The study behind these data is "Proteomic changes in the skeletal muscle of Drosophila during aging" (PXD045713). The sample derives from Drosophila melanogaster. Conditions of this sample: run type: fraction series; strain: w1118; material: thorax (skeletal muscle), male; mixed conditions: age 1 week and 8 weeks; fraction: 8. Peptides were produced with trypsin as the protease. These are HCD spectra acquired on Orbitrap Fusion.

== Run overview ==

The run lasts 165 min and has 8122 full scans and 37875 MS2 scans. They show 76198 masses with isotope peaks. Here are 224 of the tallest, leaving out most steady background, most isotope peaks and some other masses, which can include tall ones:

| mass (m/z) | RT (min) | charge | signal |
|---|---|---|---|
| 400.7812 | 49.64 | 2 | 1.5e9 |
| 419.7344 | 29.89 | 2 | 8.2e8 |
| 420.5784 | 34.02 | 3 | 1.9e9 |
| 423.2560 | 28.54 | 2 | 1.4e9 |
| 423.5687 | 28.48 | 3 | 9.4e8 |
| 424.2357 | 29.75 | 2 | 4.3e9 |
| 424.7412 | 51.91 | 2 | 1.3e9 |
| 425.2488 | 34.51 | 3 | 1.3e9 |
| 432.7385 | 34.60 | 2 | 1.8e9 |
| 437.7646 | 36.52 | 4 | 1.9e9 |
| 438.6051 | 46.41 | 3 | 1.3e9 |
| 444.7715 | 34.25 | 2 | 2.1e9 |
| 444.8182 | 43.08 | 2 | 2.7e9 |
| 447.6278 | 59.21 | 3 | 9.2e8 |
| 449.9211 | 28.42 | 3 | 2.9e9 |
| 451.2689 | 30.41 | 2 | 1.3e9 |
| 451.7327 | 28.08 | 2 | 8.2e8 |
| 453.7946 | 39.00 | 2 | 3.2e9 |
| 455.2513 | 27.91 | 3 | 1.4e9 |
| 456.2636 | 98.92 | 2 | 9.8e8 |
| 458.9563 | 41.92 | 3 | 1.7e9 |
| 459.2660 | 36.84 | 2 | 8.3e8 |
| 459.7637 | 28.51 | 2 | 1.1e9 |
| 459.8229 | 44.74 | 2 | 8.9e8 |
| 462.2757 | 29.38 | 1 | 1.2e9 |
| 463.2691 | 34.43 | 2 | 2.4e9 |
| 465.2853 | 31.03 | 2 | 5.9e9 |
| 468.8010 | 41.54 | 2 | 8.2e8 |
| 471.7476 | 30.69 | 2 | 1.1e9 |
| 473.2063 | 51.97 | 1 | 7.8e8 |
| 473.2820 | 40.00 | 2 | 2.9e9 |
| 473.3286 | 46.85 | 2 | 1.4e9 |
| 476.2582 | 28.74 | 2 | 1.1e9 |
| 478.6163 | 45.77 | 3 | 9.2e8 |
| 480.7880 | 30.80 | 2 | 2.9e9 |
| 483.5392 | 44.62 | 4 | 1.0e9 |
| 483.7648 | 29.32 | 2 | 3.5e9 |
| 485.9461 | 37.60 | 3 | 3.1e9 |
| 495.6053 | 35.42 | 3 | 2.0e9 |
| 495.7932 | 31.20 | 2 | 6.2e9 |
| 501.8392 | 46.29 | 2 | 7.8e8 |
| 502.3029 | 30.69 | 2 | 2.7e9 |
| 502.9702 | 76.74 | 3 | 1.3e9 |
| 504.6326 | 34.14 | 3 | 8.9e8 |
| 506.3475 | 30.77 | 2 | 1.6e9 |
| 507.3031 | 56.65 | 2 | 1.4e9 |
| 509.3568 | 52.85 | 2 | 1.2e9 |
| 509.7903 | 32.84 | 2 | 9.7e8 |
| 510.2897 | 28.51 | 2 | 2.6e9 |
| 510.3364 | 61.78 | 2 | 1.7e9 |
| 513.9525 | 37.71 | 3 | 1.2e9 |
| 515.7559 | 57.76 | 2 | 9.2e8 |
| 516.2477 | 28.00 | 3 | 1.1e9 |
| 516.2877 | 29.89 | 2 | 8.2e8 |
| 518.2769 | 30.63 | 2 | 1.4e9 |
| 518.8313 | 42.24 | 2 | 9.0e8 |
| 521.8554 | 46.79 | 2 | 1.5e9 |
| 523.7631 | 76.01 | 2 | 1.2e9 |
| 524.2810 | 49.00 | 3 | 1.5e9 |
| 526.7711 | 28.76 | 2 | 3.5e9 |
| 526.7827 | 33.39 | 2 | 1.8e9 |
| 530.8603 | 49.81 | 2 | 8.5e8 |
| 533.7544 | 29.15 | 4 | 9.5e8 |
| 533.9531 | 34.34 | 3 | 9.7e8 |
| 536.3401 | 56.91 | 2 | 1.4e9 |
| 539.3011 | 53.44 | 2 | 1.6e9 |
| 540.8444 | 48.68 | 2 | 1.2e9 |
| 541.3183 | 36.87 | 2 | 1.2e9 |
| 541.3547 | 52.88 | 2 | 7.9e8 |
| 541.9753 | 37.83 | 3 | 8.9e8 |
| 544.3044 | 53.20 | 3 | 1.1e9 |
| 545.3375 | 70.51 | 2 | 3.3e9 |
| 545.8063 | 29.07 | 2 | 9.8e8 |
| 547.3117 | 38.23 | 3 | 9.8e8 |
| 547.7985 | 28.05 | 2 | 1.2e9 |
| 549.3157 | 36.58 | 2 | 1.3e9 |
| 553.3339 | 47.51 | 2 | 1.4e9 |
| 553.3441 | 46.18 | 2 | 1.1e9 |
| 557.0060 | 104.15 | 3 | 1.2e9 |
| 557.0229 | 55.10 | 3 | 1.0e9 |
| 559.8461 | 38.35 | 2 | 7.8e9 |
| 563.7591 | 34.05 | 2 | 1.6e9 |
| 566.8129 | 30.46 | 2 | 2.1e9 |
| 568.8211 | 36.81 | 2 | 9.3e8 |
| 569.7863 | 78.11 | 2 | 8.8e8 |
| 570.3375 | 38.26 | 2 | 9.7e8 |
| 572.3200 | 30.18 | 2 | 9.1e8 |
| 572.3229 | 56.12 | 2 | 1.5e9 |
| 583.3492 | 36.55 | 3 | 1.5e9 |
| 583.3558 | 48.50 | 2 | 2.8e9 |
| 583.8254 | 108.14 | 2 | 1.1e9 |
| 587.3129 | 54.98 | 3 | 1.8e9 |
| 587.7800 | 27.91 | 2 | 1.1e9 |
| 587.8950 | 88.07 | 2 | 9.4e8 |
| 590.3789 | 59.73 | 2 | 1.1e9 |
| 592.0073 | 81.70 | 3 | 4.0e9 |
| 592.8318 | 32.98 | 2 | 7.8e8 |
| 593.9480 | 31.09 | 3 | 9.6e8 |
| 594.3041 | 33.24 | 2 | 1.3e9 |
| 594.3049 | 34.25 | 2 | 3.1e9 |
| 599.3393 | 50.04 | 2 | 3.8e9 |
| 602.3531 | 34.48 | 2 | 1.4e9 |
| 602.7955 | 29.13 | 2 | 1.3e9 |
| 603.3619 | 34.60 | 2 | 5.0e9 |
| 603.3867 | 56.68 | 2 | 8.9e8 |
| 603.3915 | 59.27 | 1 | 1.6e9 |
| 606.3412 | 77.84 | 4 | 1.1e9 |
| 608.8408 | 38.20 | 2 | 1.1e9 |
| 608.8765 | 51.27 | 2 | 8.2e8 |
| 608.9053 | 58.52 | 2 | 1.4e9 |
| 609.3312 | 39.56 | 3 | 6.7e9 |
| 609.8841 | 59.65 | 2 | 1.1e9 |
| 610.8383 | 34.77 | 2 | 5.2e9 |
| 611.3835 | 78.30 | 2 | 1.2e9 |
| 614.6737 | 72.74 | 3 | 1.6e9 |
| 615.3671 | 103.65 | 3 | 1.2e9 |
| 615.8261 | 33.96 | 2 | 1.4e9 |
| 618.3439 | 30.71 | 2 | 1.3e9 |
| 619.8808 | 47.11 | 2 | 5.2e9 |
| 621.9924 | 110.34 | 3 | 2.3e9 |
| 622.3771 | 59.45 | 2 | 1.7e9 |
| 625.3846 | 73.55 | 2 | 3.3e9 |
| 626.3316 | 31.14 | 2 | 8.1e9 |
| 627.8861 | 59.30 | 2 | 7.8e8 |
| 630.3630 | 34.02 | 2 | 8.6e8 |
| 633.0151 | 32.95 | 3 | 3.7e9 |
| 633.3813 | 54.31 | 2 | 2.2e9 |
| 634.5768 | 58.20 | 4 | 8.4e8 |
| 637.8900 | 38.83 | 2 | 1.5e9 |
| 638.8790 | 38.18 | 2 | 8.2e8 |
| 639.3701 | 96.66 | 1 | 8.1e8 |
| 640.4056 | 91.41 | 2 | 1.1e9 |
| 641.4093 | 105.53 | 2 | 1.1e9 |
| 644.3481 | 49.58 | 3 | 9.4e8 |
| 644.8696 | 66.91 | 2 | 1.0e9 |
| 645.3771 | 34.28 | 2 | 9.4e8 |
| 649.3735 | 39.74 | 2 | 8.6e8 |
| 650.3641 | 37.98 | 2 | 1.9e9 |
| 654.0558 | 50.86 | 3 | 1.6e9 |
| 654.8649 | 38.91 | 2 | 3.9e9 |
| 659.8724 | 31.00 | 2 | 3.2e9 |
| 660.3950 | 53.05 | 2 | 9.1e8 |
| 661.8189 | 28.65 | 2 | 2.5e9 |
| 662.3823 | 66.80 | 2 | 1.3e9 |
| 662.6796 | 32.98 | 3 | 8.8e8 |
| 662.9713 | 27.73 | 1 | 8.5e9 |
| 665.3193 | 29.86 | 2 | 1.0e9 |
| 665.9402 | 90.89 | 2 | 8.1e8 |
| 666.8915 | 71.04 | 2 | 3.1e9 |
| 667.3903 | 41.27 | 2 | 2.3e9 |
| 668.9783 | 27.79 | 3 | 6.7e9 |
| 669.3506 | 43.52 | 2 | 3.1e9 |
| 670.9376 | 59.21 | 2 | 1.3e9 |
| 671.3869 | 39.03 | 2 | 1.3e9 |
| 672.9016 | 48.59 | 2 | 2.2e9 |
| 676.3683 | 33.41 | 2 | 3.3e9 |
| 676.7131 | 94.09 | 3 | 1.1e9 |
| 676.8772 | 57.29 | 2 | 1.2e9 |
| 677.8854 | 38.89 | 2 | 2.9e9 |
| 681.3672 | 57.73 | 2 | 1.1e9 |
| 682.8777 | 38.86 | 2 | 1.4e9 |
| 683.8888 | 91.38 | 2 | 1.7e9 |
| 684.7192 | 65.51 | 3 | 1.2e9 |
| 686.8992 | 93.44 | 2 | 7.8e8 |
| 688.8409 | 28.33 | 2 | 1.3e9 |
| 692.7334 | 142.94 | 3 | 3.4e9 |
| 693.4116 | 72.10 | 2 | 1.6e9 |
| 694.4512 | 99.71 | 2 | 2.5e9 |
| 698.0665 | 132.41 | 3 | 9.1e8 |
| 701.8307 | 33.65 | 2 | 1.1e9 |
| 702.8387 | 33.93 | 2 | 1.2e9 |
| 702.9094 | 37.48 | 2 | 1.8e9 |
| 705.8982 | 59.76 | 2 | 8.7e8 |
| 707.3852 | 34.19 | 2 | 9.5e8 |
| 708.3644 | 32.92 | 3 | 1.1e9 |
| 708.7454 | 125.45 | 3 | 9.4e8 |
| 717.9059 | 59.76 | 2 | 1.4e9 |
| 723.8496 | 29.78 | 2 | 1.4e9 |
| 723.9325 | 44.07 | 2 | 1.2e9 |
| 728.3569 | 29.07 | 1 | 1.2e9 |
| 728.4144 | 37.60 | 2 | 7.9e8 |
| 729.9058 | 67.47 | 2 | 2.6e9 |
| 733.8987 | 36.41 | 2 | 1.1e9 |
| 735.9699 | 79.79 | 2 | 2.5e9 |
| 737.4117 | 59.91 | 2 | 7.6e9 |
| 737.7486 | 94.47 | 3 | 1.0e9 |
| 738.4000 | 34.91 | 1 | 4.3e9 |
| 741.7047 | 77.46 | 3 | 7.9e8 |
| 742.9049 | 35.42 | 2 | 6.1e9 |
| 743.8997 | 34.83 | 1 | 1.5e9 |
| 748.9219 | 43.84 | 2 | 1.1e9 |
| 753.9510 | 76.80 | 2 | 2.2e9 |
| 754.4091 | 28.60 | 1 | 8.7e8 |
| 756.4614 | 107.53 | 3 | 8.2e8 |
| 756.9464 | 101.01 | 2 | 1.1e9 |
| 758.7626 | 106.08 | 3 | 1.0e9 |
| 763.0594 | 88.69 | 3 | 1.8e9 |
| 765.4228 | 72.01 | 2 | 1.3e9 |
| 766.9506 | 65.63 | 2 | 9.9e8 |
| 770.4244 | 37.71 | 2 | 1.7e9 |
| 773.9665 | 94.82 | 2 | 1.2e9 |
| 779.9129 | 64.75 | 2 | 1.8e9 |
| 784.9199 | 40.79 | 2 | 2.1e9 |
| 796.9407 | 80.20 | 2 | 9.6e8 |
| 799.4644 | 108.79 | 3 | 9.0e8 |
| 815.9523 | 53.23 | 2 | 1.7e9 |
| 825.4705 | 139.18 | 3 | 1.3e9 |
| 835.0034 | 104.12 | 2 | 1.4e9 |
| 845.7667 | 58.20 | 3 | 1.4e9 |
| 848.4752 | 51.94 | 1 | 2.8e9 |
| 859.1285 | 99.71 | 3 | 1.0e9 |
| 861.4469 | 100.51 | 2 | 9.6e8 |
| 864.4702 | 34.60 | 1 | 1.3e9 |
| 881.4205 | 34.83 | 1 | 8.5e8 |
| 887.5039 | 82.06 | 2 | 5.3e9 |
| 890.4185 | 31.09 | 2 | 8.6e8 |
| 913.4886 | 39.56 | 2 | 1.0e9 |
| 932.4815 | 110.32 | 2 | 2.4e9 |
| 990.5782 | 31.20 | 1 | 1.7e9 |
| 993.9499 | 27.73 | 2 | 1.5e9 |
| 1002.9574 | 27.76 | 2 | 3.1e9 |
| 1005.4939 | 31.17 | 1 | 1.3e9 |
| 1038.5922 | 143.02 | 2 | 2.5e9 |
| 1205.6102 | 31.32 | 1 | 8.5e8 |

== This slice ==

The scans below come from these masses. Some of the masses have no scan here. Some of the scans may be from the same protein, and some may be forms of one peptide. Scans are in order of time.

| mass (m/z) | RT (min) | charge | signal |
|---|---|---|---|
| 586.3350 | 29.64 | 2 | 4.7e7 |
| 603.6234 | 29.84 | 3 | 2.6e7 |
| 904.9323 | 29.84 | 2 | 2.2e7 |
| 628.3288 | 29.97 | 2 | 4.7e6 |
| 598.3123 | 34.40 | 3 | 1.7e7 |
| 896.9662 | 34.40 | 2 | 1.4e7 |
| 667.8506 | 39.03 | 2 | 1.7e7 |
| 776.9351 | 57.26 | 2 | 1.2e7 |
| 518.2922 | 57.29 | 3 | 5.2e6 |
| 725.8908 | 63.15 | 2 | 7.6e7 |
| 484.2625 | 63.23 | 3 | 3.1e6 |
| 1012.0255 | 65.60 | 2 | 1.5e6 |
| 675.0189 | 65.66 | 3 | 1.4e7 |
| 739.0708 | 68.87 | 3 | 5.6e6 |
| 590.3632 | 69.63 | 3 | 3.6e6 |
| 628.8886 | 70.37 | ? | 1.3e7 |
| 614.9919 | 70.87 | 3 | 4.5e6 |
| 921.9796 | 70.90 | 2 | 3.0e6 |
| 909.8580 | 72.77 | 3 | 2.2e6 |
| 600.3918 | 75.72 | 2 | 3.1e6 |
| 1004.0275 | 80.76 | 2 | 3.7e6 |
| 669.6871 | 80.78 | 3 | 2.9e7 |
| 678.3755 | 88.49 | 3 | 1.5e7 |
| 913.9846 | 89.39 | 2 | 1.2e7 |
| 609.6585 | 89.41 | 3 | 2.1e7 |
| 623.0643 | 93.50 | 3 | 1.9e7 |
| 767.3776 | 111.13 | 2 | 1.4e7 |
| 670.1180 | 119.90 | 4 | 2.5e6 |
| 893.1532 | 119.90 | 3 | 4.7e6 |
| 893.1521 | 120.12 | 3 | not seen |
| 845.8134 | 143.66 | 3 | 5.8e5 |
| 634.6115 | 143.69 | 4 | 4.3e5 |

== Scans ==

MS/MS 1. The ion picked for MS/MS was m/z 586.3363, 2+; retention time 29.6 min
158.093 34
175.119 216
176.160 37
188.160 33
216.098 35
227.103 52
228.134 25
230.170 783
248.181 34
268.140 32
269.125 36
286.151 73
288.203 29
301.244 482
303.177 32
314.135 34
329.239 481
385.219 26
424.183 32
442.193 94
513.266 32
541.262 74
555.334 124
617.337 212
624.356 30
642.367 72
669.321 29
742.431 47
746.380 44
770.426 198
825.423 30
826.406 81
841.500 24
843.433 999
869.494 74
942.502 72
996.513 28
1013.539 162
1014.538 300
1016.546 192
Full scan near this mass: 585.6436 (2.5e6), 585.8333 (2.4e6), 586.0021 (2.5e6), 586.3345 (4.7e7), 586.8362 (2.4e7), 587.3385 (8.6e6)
Matches: {"[TMT6plex]-VPESQVQR": "99%"}
Protein: tRNA (guanine(37)-N(1))-methyltransferase (CG32281, Q8IRE4)
Peak labels:
y1-NH3+	158.09
y1+	175.12
internal SQ	216.10
internal PE	227.10
internal QV	228.13
intact tag	230.17
y2-NH3+	286.15
a1+	301.24
y2+	303.18
internal PES	314.14
b1+	329.24
y3-NH3+	385.22
internal PESQ	442.19
internal PESQV	541.26
b3+	555.33
y5+	617.34
b4-H2O+	624.36
b4+	642.37
internal PESQVQ	669.32
a5+	742.43
y6+	746.38
b5+	770.43
y7-H2O+	825.42
y7-NH3+	826.41
a6+	841.50
y7+	843.43
b6+	869.49

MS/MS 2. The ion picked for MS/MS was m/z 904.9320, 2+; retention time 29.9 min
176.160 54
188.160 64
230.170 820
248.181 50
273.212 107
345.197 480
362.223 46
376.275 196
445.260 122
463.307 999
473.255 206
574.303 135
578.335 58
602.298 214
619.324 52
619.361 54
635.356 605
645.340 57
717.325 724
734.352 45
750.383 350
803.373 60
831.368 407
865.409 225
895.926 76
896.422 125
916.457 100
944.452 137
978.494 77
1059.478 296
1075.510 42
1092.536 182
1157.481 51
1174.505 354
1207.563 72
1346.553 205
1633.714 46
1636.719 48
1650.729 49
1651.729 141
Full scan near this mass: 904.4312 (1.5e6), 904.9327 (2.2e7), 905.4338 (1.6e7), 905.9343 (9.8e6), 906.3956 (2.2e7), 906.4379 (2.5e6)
Matches: {"[TMT6plex]-DQEDNIDDGDSK[TMT6plex]": "99%"}
Protein: Golgi phosphoprotein 3 homolog sauron (sau, Q9VQ93)
Peak labels:
intact tag	230.17
b1+	345.20
y1+	376.28
a2+	445.26
y2+	463.31
b2+	473.26
a3+	574.30
y3+	578.34
b3+	602.30
y4+	635.36
b4+	717.33
y5+	750.38
a5+	803.37
b5+	831.37
y6+	865.41
prec-H2O++	895.93
prec-NH3++	896.42
a6+	916.46
b6+	944.45
y7+	978.49
b7+	1059.48
y8-NH3+	1075.51
y8+	1092.54
b8-NH3+	1157.48
b8+	1174.51
y9+	1207.56
b10+	1346.55

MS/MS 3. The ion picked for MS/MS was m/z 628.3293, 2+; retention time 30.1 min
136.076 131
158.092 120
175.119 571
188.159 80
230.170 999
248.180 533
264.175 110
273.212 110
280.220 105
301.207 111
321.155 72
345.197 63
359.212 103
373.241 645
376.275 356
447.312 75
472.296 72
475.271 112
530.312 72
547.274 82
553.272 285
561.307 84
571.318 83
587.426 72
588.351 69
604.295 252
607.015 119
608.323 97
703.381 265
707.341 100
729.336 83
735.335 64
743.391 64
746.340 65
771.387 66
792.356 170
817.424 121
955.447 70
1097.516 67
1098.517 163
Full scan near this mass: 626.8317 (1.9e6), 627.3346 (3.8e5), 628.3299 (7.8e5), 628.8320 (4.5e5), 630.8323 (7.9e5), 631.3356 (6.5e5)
Matches: {"[TMT6plex]-ASSIDNTYR": "99%"}
Protein: tRNA (guanine(37)-N(1))-methyltransferase (CG32281, Q8IRE4)
Peak labels:
imm. Y	136.08
y1-NH3+	158.09
y1+	175.12
intact tag	230.17
a1+	273.21
b1+	301.21
y2-NH3+	321.16
b3+	475.27
y4+	553.27
b4+	588.35
b5+	703.38
b6+	817.42
y8+	955.45

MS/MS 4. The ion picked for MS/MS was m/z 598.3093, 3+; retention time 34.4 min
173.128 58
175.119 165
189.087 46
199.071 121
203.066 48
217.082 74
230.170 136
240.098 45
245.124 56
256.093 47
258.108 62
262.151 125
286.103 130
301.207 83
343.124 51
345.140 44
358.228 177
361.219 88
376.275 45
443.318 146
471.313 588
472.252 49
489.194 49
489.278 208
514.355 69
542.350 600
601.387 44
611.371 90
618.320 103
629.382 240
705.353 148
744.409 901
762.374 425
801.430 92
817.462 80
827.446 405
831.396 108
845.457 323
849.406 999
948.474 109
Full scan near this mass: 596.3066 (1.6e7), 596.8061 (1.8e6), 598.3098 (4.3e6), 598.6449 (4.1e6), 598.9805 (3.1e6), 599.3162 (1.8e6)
Matches: {"[TMT6plex]-AGLASDTVSGSEQVSR": "90%"}
Protein: Protein spartin (spartin, Q9VN45)
Peak labels:
y1+	175.12
internal DT-CO	189.09
internal DT-H2O	199.07
internal SD	203.07
internal DT	217.08
intact tag	230.17
internal EQ-H2O	240.10
y2-NH3+	245.12
internal EQ	258.11
y2+	262.15
b1+	301.21
internal SEQ	345.14
b2+	358.23
y3+	361.22
a3+	443.32
b3+	471.31
y4-NH3+	472.25
y4+	489.28
a4+	514.36
b4+	542.35
a5+	601.39
b5-H2O+	611.37
y5+	618.32
b5+	629.38
y6+	705.35
b6+	744.41
y7+	762.37
a7+	817.46
b7-H2O+	827.45
y8-H2O+	831.40
b7+	845.46
y8+	849.41
y9+	948.47

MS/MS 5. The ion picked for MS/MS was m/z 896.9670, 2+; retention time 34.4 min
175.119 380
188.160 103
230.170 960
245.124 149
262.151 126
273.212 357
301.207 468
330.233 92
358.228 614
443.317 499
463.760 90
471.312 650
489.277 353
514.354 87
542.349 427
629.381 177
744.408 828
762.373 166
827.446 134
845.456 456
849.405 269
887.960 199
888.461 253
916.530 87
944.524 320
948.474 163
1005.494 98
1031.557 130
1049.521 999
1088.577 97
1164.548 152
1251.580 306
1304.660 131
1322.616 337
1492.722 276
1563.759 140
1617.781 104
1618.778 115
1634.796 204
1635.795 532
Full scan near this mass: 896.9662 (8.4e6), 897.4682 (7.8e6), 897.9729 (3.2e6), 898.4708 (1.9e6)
Same neutral mass as scan 4, at another charge and at about the same time. The peaks in common include scan 4's b6+, b7+, y1+, y2+, y4+, y7+, y8+ and y9+.
Matches: {"[TMT6plex]-AGLASDTVSGSEQVSR": "99%"}
Protein: Protein spartin (spartin, Q9VN45)
Peak labels:
y1+	175.12
intact tag	230.17
y2-NH3+	245.12
y2+	262.15
a1+	273.21
b1+	301.21
a2+	330.23
b2+	358.23
a3+	443.32
b3+	471.31
y4+	489.28
a4+	514.35
b4+	542.35
b5+	629.38
b6+	744.41
y7+	762.37
b7-H2O+	827.45
b7+	845.46
y8+	849.41
prec-H2O++	887.96
prec-H2O++ isotope	888.46
a8+	916.53
b8+	944.52
y9+	948.47
b9+	1031.56
y10+	1049.52
b10+	1088.58
y11+	1164.55
y12+	1251.58
b12+	1304.66
y13+	1322.62
y15+	1492.72

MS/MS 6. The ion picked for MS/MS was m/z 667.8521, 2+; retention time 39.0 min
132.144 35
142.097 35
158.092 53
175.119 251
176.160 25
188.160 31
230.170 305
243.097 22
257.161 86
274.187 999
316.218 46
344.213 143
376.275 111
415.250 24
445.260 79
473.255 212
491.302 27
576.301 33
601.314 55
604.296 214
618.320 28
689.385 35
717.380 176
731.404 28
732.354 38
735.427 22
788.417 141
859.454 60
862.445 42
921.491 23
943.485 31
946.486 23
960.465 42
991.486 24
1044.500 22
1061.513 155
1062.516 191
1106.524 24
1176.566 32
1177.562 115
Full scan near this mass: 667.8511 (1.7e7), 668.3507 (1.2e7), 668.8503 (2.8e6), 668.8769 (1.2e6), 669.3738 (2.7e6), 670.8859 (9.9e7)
Matches: {"[TMT6plex]-NEMLAASDVR": "99%"}
Protein: UBX domain-containing protein 4 (anon-WO0172774.24, Q9Y114)
Peak labels:
y1-NH3+	158.09
y1+	175.12
intact tag	230.17
y2-NH3+	257.16
y2+	274.19
a1+	316.22
b1+	344.21
a2+	445.26
b2+	473.26
a3+	576.30
b3+	604.30
y6+	618.32
a4+	689.39
b4+	717.38
y7+	731.40
b5+	788.42
b6+	859.45
y8+	862.45
b7+	946.49
y9+	991.49
b8+	1061.51
b8+ isotope	1062.52

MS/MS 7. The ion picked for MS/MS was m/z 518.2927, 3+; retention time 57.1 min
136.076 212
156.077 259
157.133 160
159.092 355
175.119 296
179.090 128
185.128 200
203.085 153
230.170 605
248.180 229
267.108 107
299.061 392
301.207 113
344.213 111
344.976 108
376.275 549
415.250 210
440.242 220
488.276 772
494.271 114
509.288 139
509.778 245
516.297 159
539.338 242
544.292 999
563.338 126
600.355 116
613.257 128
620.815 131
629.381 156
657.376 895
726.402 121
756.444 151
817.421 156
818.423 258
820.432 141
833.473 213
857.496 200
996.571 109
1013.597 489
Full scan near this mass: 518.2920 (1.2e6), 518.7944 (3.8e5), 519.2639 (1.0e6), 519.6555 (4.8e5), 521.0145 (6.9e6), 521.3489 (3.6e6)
Matches: {"[TMT6plex]-AIEGGLDEYK[TMT6plex]": "98%"}
Protein: ATP-binding cassette sub-family F member 3 (Dmel\CG9330, Q9VW13)
Peak labels:
imm. Y	136.08
intact tag	230.17
b1+	301.21
y1+	376.28
y2+	539.34
b4+	600.36
a5+	629.38
b5+	657.38

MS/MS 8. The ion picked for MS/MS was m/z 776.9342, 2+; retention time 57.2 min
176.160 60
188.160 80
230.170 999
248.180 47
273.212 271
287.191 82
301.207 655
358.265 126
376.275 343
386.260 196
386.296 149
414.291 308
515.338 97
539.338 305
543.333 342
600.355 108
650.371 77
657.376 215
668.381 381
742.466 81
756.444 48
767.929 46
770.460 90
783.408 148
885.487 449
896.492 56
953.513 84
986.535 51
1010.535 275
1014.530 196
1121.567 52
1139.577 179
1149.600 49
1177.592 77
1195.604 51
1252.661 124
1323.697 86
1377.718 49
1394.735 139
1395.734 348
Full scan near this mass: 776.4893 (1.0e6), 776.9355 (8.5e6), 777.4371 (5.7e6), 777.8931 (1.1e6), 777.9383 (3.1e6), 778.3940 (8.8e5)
Same neutral mass as scan 7, in a different charge state and at about the same time. Recurring here: scan 7's b1+, b4+, b5+, y1+ and y2+.
Matches: {"[TMT6plex]-AIEGGLDEYK[TMT6plex]": "99%"}
Protein: ATP-binding cassette sub-family F member 3 (Dmel\CG9330, Q9VW13)
Peak labels:
intact tag	230.17
a1+	273.21
b1+	301.21
y1-H2O+	358.27
y1+	376.28
a2+	386.30
b2+	414.29
a3+	515.34
y2+	539.34
b3+	543.33
b4+	600.36
y3-H2O+	650.37
b5+	657.38
y3+	668.38
a6+	742.47
prec-H2O++	767.93
b6+	770.46
y4+	783.41
b7+	885.49
y5+	896.49
y6+	953.51
a8+	986.54
y7+	1010.54
b8+	1014.53
y8-H2O+	1121.57
y8+	1139.58
a9+	1149.60
b9+	1177.59
y9+	1252.66

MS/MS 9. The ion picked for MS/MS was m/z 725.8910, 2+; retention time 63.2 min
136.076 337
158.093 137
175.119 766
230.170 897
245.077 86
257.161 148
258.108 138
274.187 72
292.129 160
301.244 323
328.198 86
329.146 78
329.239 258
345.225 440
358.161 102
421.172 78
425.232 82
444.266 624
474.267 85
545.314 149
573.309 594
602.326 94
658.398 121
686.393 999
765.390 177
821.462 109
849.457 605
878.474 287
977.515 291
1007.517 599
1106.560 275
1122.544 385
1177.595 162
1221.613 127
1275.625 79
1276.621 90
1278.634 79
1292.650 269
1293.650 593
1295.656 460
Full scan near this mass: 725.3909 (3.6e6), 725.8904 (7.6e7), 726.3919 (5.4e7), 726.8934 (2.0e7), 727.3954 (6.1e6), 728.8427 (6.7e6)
Matches: {"[TMT6plex]-VDELYQEAVR": "99%"}
Protein: Eukaryotic translation initiation factor 3 subunit H (eIF3h, Q9U9Q4)
Peak labels:
imm. Y	136.08
y1-NH3+	158.09
y1+	175.12
intact tag	230.17
internal DE	245.08
y2-NH3+	257.16
internal QE	258.11
y2+	274.19
internal YQ	292.13
a1+	301.24
y3-NH3+	328.20
internal QEA	329.15
b1+	329.24
y3+	345.23
internal DEL	358.16
internal YQE	421.17
b2+	444.27
y4+	474.27
a3+	545.31
b3+	573.31
y5+	602.33
a4+	658.40
b4+	686.39
y6+	765.39
a5+	821.46
b5+	849.46
y7+	878.47
b6+	977.52
y8+	1007.52
b7+	1106.56
y9+	1122.54
b8+	1177.60

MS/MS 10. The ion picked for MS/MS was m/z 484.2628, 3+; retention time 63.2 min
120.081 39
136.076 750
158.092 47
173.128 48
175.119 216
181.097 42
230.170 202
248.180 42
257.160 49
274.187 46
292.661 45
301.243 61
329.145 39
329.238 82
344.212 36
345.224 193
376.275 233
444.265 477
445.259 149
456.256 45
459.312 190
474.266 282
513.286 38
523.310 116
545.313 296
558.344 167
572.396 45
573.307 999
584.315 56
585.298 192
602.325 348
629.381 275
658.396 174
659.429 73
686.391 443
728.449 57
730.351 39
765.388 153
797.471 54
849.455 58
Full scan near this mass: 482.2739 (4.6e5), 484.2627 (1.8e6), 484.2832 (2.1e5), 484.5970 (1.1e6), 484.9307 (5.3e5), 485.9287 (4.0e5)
The same neutral mass as scan 9, at another charge and at about the same time. Recurring here: that scan's b4+, b5+, y1+, y2+, y3+, y4+, y5+ and y6+.
Matches: {"[TMT6plex]-VDELYQEAVR": "99%"}
Protein: Eukaryotic translation initiation factor 3 subunit H (eIF3h, Q9U9Q4)
Peak labels:
imm. Y	136.08
y1-NH3+	158.09
y1+	175.12
intact tag	230.17
y2-NH3+	257.16
y2+	274.19
y5-H2O++	292.66
a1+	301.24
internal QEA	329.15
b1+	329.24
y3+	345.22
b2+	444.27
y4-H2O+	456.26
y4+	474.27
a3+	545.31
b3+	573.31
y5-H2O+	584.32
y5-NH3+	585.30
y5+	602.33
a4+	658.40
b4+	686.39
y6+	765.39
b5+	849.46

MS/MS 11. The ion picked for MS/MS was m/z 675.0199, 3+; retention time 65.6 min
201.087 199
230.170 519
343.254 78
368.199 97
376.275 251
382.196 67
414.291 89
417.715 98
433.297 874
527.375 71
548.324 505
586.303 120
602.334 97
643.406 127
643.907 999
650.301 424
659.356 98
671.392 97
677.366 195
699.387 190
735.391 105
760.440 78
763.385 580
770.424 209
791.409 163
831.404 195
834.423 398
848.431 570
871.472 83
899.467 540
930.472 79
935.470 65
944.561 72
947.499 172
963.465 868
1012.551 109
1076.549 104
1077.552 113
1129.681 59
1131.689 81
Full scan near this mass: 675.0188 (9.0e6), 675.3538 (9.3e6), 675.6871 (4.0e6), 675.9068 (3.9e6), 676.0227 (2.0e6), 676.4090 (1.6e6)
Matches: {"[TMT6plex]-M[Oxidation]ESGIAEIVGNEDGK[TMT6plex]": "99%"}
Protein: EG:22E5.5 protein (EG:22E5.5, Q7K7B5)
Peak labels:
internal AE	201.09
intact tag	230.17
y1+	376.28
y2+	433.30
y3+	548.32
b4-CH4SO+	586.30
b4+	650.30
y4-H2O+	659.36
y4+	677.37
b5-CH4SO+	699.39
a5+	735.39
b5+	763.39
b6-CH4SO+	770.42
y5+	791.41
y6-NH3+	831.40
b6+	834.42
y6+	848.43
b7-CH4SO+	899.47
y7-NH3+	930.47
a7+	935.47
y7+	947.50
b7+	963.47
b8-CH4SO+	1012.55
b8+	1076.55
b8+ isotope	1077.55

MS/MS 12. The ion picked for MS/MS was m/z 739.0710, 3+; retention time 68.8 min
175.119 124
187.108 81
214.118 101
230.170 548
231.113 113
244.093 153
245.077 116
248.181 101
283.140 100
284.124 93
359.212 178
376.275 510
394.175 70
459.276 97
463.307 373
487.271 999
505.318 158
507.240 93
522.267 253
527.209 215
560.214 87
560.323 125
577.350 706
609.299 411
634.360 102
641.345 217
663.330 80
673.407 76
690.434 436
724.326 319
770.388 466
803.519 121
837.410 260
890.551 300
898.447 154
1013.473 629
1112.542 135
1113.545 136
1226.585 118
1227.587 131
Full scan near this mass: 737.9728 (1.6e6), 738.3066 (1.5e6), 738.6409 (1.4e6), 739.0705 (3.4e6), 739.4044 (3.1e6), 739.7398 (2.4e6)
Matches: {"[TMT6plex]-EQPGEQDVNVSLLNSK[TMT6plex]": "99%"}
Protein: Neurobeachin (rg, Q9W4E2)
Peak labels:
internal VS	187.11
internal VN	214.12
intact tag	230.17
internal QD	244.09
internal QPG	283.14
internal PGE	284.12
b1+	359.21
y1+	376.28
a2+	459.28
y2+	463.31
b2+	487.27
internal PGEQD	527.21
y3-NH3+	560.32
y3+	577.35
b4+	641.35
y4-NH3+	673.41
y4+	690.43
b5+	770.39
y5+	803.52
y6+	890.55
b6+	898.45
b7+	1013.47
b8+	1112.54
b8+ isotope	1113.55
b9+	1226.59
b9+ isotope	1227.59

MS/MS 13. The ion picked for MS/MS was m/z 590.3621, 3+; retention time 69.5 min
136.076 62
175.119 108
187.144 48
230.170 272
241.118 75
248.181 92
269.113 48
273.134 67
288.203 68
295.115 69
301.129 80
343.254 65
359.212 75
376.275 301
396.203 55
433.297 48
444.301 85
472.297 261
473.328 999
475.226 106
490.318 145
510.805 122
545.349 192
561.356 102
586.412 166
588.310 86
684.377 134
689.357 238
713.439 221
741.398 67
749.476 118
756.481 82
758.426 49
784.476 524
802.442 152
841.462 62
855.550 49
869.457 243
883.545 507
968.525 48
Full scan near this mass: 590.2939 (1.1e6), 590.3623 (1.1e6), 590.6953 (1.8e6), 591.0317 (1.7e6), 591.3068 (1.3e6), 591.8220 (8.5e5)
Matches: {"[TMT6plex]-LTTPAAVHYIPK[TMT6plex]": "99%"}
Protein: Large ribosomal subunit protein bL28m (mRpL28, Q9VMX0)
Peak labels:
imm. Y	136.08
intact tag	230.17
internal HY-CO	273.13
internal HY	301.13
b1+	343.25
y1+	376.28
b2+	444.30
y2+	473.33
b8++	510.81
b3+	545.35
y3+	586.41
b5+	713.44
y4+	749.48
a6+	756.48
b6+	784.48
a7+	855.55
b7+	883.55

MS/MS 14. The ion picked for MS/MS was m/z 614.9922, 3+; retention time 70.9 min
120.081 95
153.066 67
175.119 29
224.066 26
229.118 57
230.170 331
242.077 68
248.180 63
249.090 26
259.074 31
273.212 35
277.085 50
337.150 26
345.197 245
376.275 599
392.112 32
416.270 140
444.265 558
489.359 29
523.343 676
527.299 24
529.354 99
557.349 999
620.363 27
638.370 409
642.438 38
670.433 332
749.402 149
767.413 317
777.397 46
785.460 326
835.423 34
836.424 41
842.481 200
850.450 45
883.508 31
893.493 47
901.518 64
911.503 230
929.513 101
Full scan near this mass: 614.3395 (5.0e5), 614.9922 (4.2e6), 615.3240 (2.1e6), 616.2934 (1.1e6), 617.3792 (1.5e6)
Matches: {"[TMT6plex]-DVIIDGSM[Oxidation]EDFK[TMT6plex]": "99%"}
Protein: EG:22E5.5 protein (EG:22E5.5, Q7K7B5)
Peak labels:
imm. F	120.08
internal ID	229.12
intact tag	230.17
internal M[Oxidation]E-CO	249.09
internal M[Oxidation]E-H2O	259.07
internal M[Oxidation]E	277.09
b1+	345.20
y1+	376.28
internal M[Oxidation]ED	392.11
a2+	416.27
b2+	444.27
y2+	523.34
a3+	529.35
b3+	557.35
y3-H2O+	620.36
y3+	638.37
a4+	642.44
b4+	670.43
y4-H2O+	749.40
y4+	767.41
b5+	785.46
b6+	842.48
y5-CH4SO+	850.45
a7+	901.52
b7-H2O+	911.50
b7+	929.51

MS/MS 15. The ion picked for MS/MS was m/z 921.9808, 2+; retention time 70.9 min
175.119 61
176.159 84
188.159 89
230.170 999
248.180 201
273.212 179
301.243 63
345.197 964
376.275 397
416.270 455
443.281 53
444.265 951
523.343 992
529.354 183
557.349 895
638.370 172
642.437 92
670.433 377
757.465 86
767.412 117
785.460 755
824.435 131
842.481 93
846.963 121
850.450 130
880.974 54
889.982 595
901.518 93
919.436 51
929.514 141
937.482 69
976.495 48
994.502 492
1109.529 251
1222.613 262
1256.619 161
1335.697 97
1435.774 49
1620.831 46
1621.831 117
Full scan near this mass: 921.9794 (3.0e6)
Same neutral mass as scan 14, at another charge and at about the same time. The peaks in common include scan 14's b4+, b5+, b6+, b7+, y1+, y2+, y3+ and y4+.
Matches: {"[TMT6plex]-DVIIDGSM[Oxidation]EDFK[TMT6plex]": "99%"}
Protein: EG:22E5.5 protein (EG:22E5.5, Q7K7B5)
Peak labels:
intact tag	230.17
b1+	345.20
y1+	376.28
a2+	416.27
b2+	444.27
y2+	523.34
a3+	529.35
b3+	557.35
y3+	638.37
a4+	642.44
b4+	670.43
a5+	757.47
y4+	767.41
b5+	785.46
b6+	842.48
y5-CH4SO+	850.45
prec-CH4SO++	889.98
a7+	901.52
b7+	929.51
y6-CH4SO+	937.48
y7-CH4SO+	994.50
y8-CH4SO+	1109.53
y9-CH4SO+	1222.61
b10-CH4SO+	1256.62
y10-CH4SO+	1335.70

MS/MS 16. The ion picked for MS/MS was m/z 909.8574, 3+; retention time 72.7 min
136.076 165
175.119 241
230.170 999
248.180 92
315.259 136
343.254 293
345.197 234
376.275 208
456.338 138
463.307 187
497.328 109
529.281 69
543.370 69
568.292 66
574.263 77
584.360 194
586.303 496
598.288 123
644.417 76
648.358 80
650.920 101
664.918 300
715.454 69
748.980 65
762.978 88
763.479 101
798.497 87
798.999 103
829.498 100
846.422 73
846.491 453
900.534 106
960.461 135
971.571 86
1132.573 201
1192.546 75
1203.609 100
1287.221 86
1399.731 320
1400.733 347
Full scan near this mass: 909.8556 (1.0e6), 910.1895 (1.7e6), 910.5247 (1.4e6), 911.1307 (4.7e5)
Matches: {"[TMT6plex]-LISTANAAK[TMT6plex]PVAPYNQAVVADR": "99%"}
Protein: RutC family protein UK114 (UK114, Q9V3W0)
Peak labels:
imm. Y	136.08
y1+	175.12
intact tag	230.17
a1+	315.26
b1+	343.25
b2+	456.34
b3+	543.37
internal PYNQA	574.26
b4+	644.42
b9++	664.92
b5+	715.45
b11++	762.98
b11++ isotope	763.48
b12++	798.50
b12++ isotope	799.00
b6+	829.50
b7+	900.53
b8+	971.57
y10+	1132.57
y11+	1203.61
y13+	1399.73
y13+ isotope	1400.73

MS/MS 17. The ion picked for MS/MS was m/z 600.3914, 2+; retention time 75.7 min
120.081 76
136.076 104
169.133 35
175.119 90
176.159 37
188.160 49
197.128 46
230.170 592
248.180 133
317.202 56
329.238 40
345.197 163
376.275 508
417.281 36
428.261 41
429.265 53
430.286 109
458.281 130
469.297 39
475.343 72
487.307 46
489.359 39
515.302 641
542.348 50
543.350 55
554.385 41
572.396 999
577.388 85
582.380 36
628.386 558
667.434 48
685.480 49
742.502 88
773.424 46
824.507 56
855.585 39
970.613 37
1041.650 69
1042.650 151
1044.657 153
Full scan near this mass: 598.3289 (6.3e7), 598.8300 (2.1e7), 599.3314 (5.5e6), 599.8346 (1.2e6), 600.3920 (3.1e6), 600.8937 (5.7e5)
Matches: {"[TMT6plex]-DIGLPVK[TMT6plex]": "75%"}
Peak labels:
internal PV-CO	169.13
internal PV	197.13
intact tag	230.17
a1+	317.20
b1+	345.20
y1+	376.28
a2+	430.29
b2+	458.28
y2+	475.34
a3+	487.31
b3+	515.30
y3-H2O+	554.39
y3+	572.40
b4+	628.39
y4+	685.48
y5+	742.50
b6+	824.51
y6+	855.59

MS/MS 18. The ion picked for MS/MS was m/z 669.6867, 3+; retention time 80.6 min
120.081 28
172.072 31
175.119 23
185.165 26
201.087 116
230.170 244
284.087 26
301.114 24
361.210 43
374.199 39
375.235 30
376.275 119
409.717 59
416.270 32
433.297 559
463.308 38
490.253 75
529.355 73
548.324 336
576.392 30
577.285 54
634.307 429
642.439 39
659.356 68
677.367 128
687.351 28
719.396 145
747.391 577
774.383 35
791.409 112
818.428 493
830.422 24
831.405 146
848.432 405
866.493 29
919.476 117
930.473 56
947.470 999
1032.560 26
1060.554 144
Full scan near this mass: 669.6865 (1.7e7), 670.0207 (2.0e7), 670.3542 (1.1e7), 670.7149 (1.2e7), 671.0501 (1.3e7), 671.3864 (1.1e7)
Against scan 11, the neutral mass is about 16.00 Da lighter. Shared peaks include scan 11's y1+, y2+, y3+, y4+, y5+ and y6+. Shifted by that mass: that scan's b4+ to 634.31, b5+ to 747.39, b6+ to 818.43, b7+ to 947.47, b8+ to 1060.55.
Matches: {"[TMT6plex]-MESGIAEIVGNEDGK[TMT6plex]": "99%"}
Protein: EG:22E5.5 protein (EG:22E5.5, Q7K7B5)
Peak labels:
internal GN	172.07
internal AE	201.09
intact tag	230.17
internal GNE	301.11
b1+	361.21
y1+	376.28
y2-NH3+	416.27
y2+	433.30
b2+	490.25
y3+	548.32
b3+	577.29
b4+	634.31
y4-H2O+	659.36
y4+	677.37
a5+	719.40
b5+	747.39
y5-NH3+	774.38
y5+	791.41
b6+	818.43
y6-H2O+	830.42
y6-NH3+	831.41
y6+	848.43
a7+	919.48
y7-NH3+	930.47
b7+	947.47
a8+	1032.56
b8+	1060.55

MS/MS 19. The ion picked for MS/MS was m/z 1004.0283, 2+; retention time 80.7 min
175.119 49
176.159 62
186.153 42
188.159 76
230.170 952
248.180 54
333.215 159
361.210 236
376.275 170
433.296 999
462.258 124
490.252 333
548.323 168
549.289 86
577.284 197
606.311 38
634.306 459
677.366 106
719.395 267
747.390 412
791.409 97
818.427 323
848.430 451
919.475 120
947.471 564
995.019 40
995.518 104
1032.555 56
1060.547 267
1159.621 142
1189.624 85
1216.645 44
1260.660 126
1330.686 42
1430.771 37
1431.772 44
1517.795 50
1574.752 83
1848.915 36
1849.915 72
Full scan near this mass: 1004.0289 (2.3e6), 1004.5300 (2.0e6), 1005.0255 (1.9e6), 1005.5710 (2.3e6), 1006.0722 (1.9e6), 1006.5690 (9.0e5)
Same neutral mass as scan 18, at another charge and at about the same time. Shared peaks include that scan's b7+, b8+, y1+, y2+, y3+, y4+, y5+ and y6+.
Matches: {"[TMT6plex]-MESGIAEIVGNEDGK[TMT6plex]": "99%"}
Protein: EG:22E5.5 protein (EG:22E5.5, Q7K7B5)
Peak labels:
intact tag	230.17
a1+	333.22
b1+	361.21
y1+	376.28
y2+	433.30
a2+	462.26
b2+	490.25
y3+	548.32
a3+	549.29
b3+	577.28
a4+	606.31
b4+	634.31
y4+	677.37
a5+	719.40
b5+	747.39
y5+	791.41
b6+	818.43
y6+	848.43
a7+	919.48
b7+	947.47
prec-H2O++	995.02
prec-NH3++	995.52
a8+	1032.56
b8+	1060.55
b9+	1159.62
y9+	1189.62
b10+	1216.65
y10+	1260.66
b11+	1330.69
y12+	1430.77
y12+ isotope	1431.77
y13+	1517.80
b13+	1574.75

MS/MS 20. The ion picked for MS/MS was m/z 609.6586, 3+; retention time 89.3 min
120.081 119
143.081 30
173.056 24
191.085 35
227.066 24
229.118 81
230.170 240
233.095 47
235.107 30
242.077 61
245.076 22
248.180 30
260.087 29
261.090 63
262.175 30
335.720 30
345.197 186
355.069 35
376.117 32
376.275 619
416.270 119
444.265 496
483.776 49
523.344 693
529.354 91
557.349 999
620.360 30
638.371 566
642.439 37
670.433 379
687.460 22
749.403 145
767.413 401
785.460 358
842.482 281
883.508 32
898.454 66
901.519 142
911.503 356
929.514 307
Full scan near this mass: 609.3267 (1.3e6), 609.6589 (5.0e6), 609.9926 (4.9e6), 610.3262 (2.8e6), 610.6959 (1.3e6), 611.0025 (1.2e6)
Relative to scan 15, the neutral mass is about 15.99 Da lighter. The peaks in common include that scan's b4+, b5+, b6+, b7+, y1+, y2+, y3+ and y4+.
Matches: {"[TMT6plex]-DVIIDGSMEDFK[TMT6plex]": "99%"}
Protein: EG:22E5.5 protein (EG:22E5.5, Q7K7B5)
Peak labels:
imm. F	120.08
internal DG	173.06
internal ED-H2O	227.07
internal ID	229.12
intact tag	230.17
internal ME-CO	233.10
internal DGS-H2O	242.08
internal ED	245.08
internal DGS	260.09
internal ME	261.09
y2++	262.18
b1+	345.20
internal MED	376.12
y1+	376.28
a2+	416.27
b2+	444.27
y2+	523.34
a3+	529.35
b3+	557.35
y3-H2O+	620.36
y3+	638.37
a4+	642.44
b4+	670.43
y4-H2O+	749.40
y4+	767.41
b5+	785.46
b6+	842.48
y5+	898.45
a7+	901.52
b7-H2O+	911.50
b7+	929.51

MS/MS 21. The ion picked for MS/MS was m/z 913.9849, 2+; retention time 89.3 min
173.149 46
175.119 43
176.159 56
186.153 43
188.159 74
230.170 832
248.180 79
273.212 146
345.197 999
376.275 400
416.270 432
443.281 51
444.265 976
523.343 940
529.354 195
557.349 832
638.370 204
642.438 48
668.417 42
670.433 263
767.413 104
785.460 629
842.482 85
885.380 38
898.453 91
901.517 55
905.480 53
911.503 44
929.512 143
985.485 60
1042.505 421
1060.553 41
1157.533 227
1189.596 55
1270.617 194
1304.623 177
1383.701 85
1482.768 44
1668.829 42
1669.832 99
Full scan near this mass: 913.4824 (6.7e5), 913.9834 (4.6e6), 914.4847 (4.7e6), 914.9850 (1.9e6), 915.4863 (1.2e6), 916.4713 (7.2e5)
Same neutral mass as scan 20, in a different charge state and at about the same time. Shared peaks include scan 20's b5+, b6+, b7+, y1+, y2+, y3+, y4+ and y5+.
Matches: {"[TMT6plex]-DVIIDGSMEDFK[TMT6plex]": "99%"}
Protein: EG:22E5.5 protein (EG:22E5.5, Q7K7B5)
Peak labels:
intact tag	230.17
b1+	345.20
y1+	376.28
a2+	416.27
b2+	444.27
y2+	523.34
a3+	529.35
b3+	557.35
y3+	638.37
a4+	642.44
b4+	670.43
y4+	767.41
b5+	785.46
b6+	842.48
y5+	898.45
a7+	901.52
b7-H2O+	911.50
b7+	929.51
y6+	985.49
y7+	1042.51
b8+	1060.55
y8+	1157.53
b9+	1189.60
y9+	1270.62
b10+	1304.62
y10+	1383.70
y11+	1482.77

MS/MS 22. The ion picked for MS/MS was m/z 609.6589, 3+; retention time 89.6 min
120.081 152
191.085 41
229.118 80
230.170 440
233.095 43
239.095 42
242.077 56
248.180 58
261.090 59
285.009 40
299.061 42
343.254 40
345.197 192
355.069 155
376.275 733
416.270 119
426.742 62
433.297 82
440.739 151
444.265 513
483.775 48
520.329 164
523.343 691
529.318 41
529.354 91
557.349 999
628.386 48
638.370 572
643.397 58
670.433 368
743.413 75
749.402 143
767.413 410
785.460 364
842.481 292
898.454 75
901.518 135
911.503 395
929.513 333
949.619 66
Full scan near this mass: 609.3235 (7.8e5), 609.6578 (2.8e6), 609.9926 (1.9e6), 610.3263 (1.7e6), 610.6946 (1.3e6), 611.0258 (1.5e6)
Same neutral mass as scan 21, at another charge and at about the same time. Shared peaks include scan 21's b5+, b6+, b7+, y1+, y2+, y3+, y4+ and y5+.
Matches: {"[TMT6plex]-DVIIDGSMEDFK[TMT6plex]": "99%"}
Protein: EG:22E5.5 protein (EG:22E5.5, Q7K7B5)
Peak labels:
imm. F	120.08
internal ID	229.12
intact tag	230.17
internal ME-CO	233.10
internal ME	261.09
b1+	345.20
y1+	376.28
a2+	416.27
b2+	444.27
y2+	523.34
a3+	529.35
b3+	557.35
y3+	638.37
b4+	670.43
y4-H2O+	749.40
y4+	767.41
b5+	785.46
b6+	842.48
y5+	898.45
a7+	901.52
b7-H2O+	911.50
b7+	929.51

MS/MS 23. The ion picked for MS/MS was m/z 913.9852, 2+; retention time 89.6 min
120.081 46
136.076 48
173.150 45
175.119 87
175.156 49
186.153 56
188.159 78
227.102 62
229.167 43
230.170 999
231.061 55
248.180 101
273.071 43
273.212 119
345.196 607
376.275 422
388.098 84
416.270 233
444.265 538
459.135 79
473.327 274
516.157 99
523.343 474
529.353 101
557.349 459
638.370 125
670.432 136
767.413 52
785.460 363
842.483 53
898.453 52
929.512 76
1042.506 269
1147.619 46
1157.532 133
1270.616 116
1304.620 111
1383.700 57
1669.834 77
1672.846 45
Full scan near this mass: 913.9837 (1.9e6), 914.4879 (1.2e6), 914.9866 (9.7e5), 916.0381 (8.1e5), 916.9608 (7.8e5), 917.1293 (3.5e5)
Same precursor as scan 21 and at about the same time. Shared peaks include that scan's y2+, y3+, y4+, y5+, y7+, y8+, y9+ and y10+.
Matches: {"[TMT6plex]-DVIIDGSMEDFK[TMT6plex]": "99%"}
Protein: EG:22E5.5 protein (EG:22E5.5, Q7K7B5)
Peak labels:
imm. F	120.08
intact tag	230.17
b1+	345.20
y1+	376.28
a2+	416.27
b2+	444.27
y2+	523.34
a3+	529.35
b3+	557.35
y3+	638.37
b4+	670.43
y4+	767.41
b5+	785.46
b6+	842.48
y5+	898.45
b7+	929.51
y7+	1042.51
y8+	1157.53
y9+	1270.62
b10+	1304.62
y10+	1383.70

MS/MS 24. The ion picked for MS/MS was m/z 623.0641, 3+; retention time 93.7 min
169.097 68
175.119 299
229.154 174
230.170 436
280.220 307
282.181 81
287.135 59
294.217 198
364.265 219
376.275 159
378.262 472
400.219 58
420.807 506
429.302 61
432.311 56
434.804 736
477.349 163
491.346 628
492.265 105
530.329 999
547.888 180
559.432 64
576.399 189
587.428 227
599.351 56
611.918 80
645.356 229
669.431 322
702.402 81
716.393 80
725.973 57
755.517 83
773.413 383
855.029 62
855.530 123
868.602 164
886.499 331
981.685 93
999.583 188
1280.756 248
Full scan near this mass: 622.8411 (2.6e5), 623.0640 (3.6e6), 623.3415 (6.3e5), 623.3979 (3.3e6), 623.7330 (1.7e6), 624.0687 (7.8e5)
Matches: {"[TMT6plex]-K[TMT6plex]PAIIIGADLLER": "99%"}
Protein: NADH-ubiquinone oxidoreductase 75 kDa subunit, mitochondrial (ND-75, Q94511)
Peak labels:
internal PA	169.10
y1+	175.12
intact tag	230.17
internal PAI	282.18
y2-NH3+	287.14
b1++	294.22
b3++	378.26
y3-NH3+	400.22
b4++	434.80
b5++	491.35
y4+	530.33
b6++	547.89
a1+	559.43
b7++	576.40
b1+	587.43
b8++	611.92
y5+	645.36
b9++	669.43
y6+	716.39
b10++	725.97
b3+	755.52
y7+	773.41
b4+	868.60
y8+	886.50
b5+	981.69
y9+	999.58
y12+	1280.76

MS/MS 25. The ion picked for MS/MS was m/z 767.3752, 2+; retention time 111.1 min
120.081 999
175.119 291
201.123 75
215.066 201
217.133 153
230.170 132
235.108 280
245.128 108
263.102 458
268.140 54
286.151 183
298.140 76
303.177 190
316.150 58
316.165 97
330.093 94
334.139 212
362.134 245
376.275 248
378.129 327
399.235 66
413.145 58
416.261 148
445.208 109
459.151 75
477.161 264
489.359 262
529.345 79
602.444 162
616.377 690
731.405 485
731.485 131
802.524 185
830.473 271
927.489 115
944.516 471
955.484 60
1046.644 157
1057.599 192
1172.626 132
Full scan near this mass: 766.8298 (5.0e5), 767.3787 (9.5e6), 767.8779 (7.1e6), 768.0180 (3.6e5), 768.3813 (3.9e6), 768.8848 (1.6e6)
Matches: {"[Acetyl]-GDFDLNVDSLIQR": "90%"}
Protein: Serine/threonine-protein phosphatase beta isoform (flw, P48462)
Peak labels:
imm. F	120.08
y1+	175.12
internal SL	201.12
b2+	215.07
internal DF-CO	235.11
internal DF	263.10
y2-NH3+	286.15
internal DSL-H2O	298.14
y2+	303.18
internal DSL	316.15
a3+	334.14
b3+	362.13
internal DFD	378.13
y3-NH3+	399.24
y3+	416.26
b4-H2O+	459.15
b4+	477.16
y4+	529.35
y5+	616.38
y6+	731.41
y7+	830.47
y8-NH3+	927.49
y8+	944.52
y9+	1057.60
y10+	1172.63

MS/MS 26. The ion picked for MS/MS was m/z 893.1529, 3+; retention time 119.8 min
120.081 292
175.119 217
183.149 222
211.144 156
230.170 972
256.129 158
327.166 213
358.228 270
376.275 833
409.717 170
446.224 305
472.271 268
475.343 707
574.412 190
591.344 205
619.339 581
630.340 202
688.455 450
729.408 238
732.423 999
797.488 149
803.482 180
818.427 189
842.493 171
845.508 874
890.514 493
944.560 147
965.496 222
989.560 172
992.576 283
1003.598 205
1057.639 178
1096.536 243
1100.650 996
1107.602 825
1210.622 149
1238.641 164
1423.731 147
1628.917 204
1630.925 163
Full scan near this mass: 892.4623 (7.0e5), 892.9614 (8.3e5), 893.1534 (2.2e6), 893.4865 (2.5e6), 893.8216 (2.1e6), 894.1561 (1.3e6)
Matches: {"[TMT6plex]-QNFLLFDMTTHPLSDNVVK[TMT6plex]": "99%"}
Protein: Golgi phosphoprotein 3 homolog sauron (sau, Q9VQ93)
Peak labels:
imm. F	120.08
internal PL-CO	183.15
internal PL	211.14
intact tag	230.17
b1+	358.23
y1+	376.28
b2+	472.27
y2+	475.34
y3+	574.41
a3+	591.34
b3+	619.34
y4+	688.46
b4+	732.42
y5+	803.48
b5+	845.51
y6+	890.51
b6+	992.58
y7+	1003.60
y8+	1100.65
b7+	1107.60
b8+	1238.64

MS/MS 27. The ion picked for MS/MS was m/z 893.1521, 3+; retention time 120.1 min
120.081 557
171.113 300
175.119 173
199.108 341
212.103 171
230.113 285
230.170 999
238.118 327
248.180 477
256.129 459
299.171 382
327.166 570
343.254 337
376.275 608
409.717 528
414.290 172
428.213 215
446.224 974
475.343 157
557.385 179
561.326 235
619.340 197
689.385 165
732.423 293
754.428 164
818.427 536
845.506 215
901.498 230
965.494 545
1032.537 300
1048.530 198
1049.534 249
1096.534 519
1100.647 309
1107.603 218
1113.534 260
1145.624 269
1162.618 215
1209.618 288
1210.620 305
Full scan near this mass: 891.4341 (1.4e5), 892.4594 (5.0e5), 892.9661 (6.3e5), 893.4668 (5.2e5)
The same precursor as scan 26 and at about the same time. Shared peaks include scan 26's b3+, b4+, b5+, b7+, y1+, y2+ and y8+.
Matches: {"[TMT6plex]-QNFLLFDMTTHPLSDNVVK[TMT6plex]": "90%"}
Protein: Golgi phosphoprotein 3 homolog sauron (sau, Q9VQ93)
Peak labels:
imm. F	120.08
intact tag	230.17
y1+	376.28
y2+	475.34
y3-NH3+	557.39
b3+	619.34
b4+	732.42
b5+	845.51
y8+	1100.65
b7+	1107.60

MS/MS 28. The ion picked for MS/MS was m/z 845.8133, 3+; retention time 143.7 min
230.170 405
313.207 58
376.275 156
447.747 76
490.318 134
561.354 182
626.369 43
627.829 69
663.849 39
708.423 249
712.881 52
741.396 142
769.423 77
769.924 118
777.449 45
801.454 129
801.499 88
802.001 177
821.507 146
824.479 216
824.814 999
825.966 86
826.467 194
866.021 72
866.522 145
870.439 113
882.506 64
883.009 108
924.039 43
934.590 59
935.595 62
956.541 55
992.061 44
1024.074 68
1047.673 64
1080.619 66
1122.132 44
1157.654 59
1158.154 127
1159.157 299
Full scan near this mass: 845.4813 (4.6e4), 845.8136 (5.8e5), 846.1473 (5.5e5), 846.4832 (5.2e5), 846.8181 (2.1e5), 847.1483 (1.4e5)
Matches: {"[TMT6plex]-M[Oxidation]LAEDELRDAVLLIFANK[TMT6plex]": "99%"}
Protein: ADP-ribosylation factor 1 (Arf1, P61209)
Peak labels:
intact tag	230.17
y1+	376.28
y2+	490.32
y3+	561.35
b4-CH4SO+	626.37
y4+	708.42
b5-CH4SO+	741.40
y12++	801.50
y5+	821.51
prec-CH4SO+++	824.48
y13++	866.02
y13++ isotope	866.52
b6-CH4SO+	870.44
y6+	934.59
y6+ isotope	935.60
y7+	1047.67

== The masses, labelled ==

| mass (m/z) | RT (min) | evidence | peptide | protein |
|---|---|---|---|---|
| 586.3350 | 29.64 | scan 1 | [TMT6plex]-VPESQVQR | CG32281 |
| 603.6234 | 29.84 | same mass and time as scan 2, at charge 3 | [TMT6plex]-DQEDNIDDGDSK[TMT6plex] | sau |
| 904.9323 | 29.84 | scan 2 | [TMT6plex]-DQEDNIDDGDSK[TMT6plex] | sau |
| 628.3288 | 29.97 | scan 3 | [TMT6plex]-ASSIDNTYR | CG32281 |
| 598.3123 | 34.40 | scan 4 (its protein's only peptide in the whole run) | [TMT6plex]-AGLASDTVSGSEQVSR | spartin (rests on one peptide) |
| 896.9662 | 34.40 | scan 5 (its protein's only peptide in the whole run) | [TMT6plex]-AGLASDTVSGSEQVSR | spartin (rests on one peptide) |
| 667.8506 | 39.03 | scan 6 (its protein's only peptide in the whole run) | [TMT6plex]-NEMLAASDVR | UBX domain-containing protein 4 (Q9Y114) (rests on one peptide) |
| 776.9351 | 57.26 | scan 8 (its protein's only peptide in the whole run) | [TMT6plex]-AIEGGLDEYK[TMT6plex] | ATP-binding cassette sub-family F member 3 (Q9VW13) (rests on one peptide) |
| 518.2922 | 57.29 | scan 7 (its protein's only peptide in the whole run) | [TMT6plex]-AIEGGLDEYK[TMT6plex] | ATP-binding cassette sub-family F member 3 (Q9VW13) (rests on one peptide) |
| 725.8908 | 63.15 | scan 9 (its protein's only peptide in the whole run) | [TMT6plex]-VDELYQEAVR | eIF3h (rests on one peptide) |
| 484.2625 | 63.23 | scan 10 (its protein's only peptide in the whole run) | [TMT6plex]-VDELYQEAVR | eIF3h (rests on one peptide) |
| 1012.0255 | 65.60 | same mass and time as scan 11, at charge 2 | [TMT6plex]-M[Oxidation]ESGIAEIVGNEDGK[TMT6plex] | EG:22E5.5 |
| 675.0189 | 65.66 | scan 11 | [TMT6plex]-M[Oxidation]ESGIAEIVGNEDGK[TMT6plex] | EG:22E5.5 |
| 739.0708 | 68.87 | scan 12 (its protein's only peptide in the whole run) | [TMT6plex]-EQPGEQDVNVSLLNSK[TMT6plex] | rg (rests on one peptide) |
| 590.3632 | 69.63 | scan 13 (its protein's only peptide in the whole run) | [TMT6plex]-LTTPAAVHYIPK[TMT6plex] | mRpL28 (rests on one peptide) |
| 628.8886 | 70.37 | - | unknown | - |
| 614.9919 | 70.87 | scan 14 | [TMT6plex]-DVIIDGSM[Oxidation]EDFK[TMT6plex] | EG:22E5.5 |
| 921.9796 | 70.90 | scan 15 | [TMT6plex]-DVIIDGSM[Oxidation]EDFK[TMT6plex] | EG:22E5.5 |
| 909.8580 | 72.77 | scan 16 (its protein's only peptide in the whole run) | [TMT6plex]-LISTANAAK[TMT6plex]PVAPYNQAVVADR | UK114 (rests on one peptide) |
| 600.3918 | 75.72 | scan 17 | [TMT6plex]-DIGLPVK[TMT6plex] (uncertain) | - |
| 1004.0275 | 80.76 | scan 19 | [TMT6plex]-MESGIAEIVGNEDGK[TMT6plex] | EG:22E5.5 |
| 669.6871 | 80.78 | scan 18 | [TMT6plex]-MESGIAEIVGNEDGK[TMT6plex] | EG:22E5.5 |
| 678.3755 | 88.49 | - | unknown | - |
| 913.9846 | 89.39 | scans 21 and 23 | [TMT6plex]-DVIIDGSMEDFK[TMT6plex] | EG:22E5.5 |
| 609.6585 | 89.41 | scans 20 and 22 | [TMT6plex]-DVIIDGSMEDFK[TMT6plex] | EG:22E5.5 |
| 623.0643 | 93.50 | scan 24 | [TMT6plex]-K[TMT6plex]PAIIIGADLLER | ND-75 |
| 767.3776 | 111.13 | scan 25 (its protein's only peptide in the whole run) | [Acetyl]-GDFDLNVDSLIQR | flw (rests on one peptide) |
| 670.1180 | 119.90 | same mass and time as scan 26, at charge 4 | [TMT6plex]-QNFLLFDMTTHPLSDNVVK[TMT6plex] | sau |
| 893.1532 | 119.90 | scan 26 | [TMT6plex]-QNFLLFDMTTHPLSDNVVK[TMT6plex] | sau |
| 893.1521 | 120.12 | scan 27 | [TMT6plex]-QNFLLFDMTTHPLSDNVVK[TMT6plex] | sau |
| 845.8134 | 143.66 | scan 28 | [TMT6plex]-M[Oxidation]LAEDELRDAVLLIFANK[TMT6plex] | Arf1 |
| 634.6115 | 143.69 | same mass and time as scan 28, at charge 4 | [TMT6plex]-M[Oxidation]LAEDELRDAVLLIFANK[TMT6plex] | Arf1 |

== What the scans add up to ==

- Scans 1 and 3: 2 peptides of tRNA (guanine(37)-N(1))-methyltransferase (CG32281, Q8IRE4). These scans cover residues 57-64 and 191-199 of its 457 residues.
- Scans 2, 26 and 27: 2 peptides of Golgi phosphoprotein 3 homolog sauron (sau, Q9VQ93). These scans cover residues 41-52 and 188-206 of its 294 residues.
- Scans 11, 14, 15, 18, 19, 20, 21, 22 and 23: 2 peptides of EG:22E5.5 protein (EG:22E5.5, Q7K7B5). These scans cover residues 451-465 and 591-602 of its 665 residues.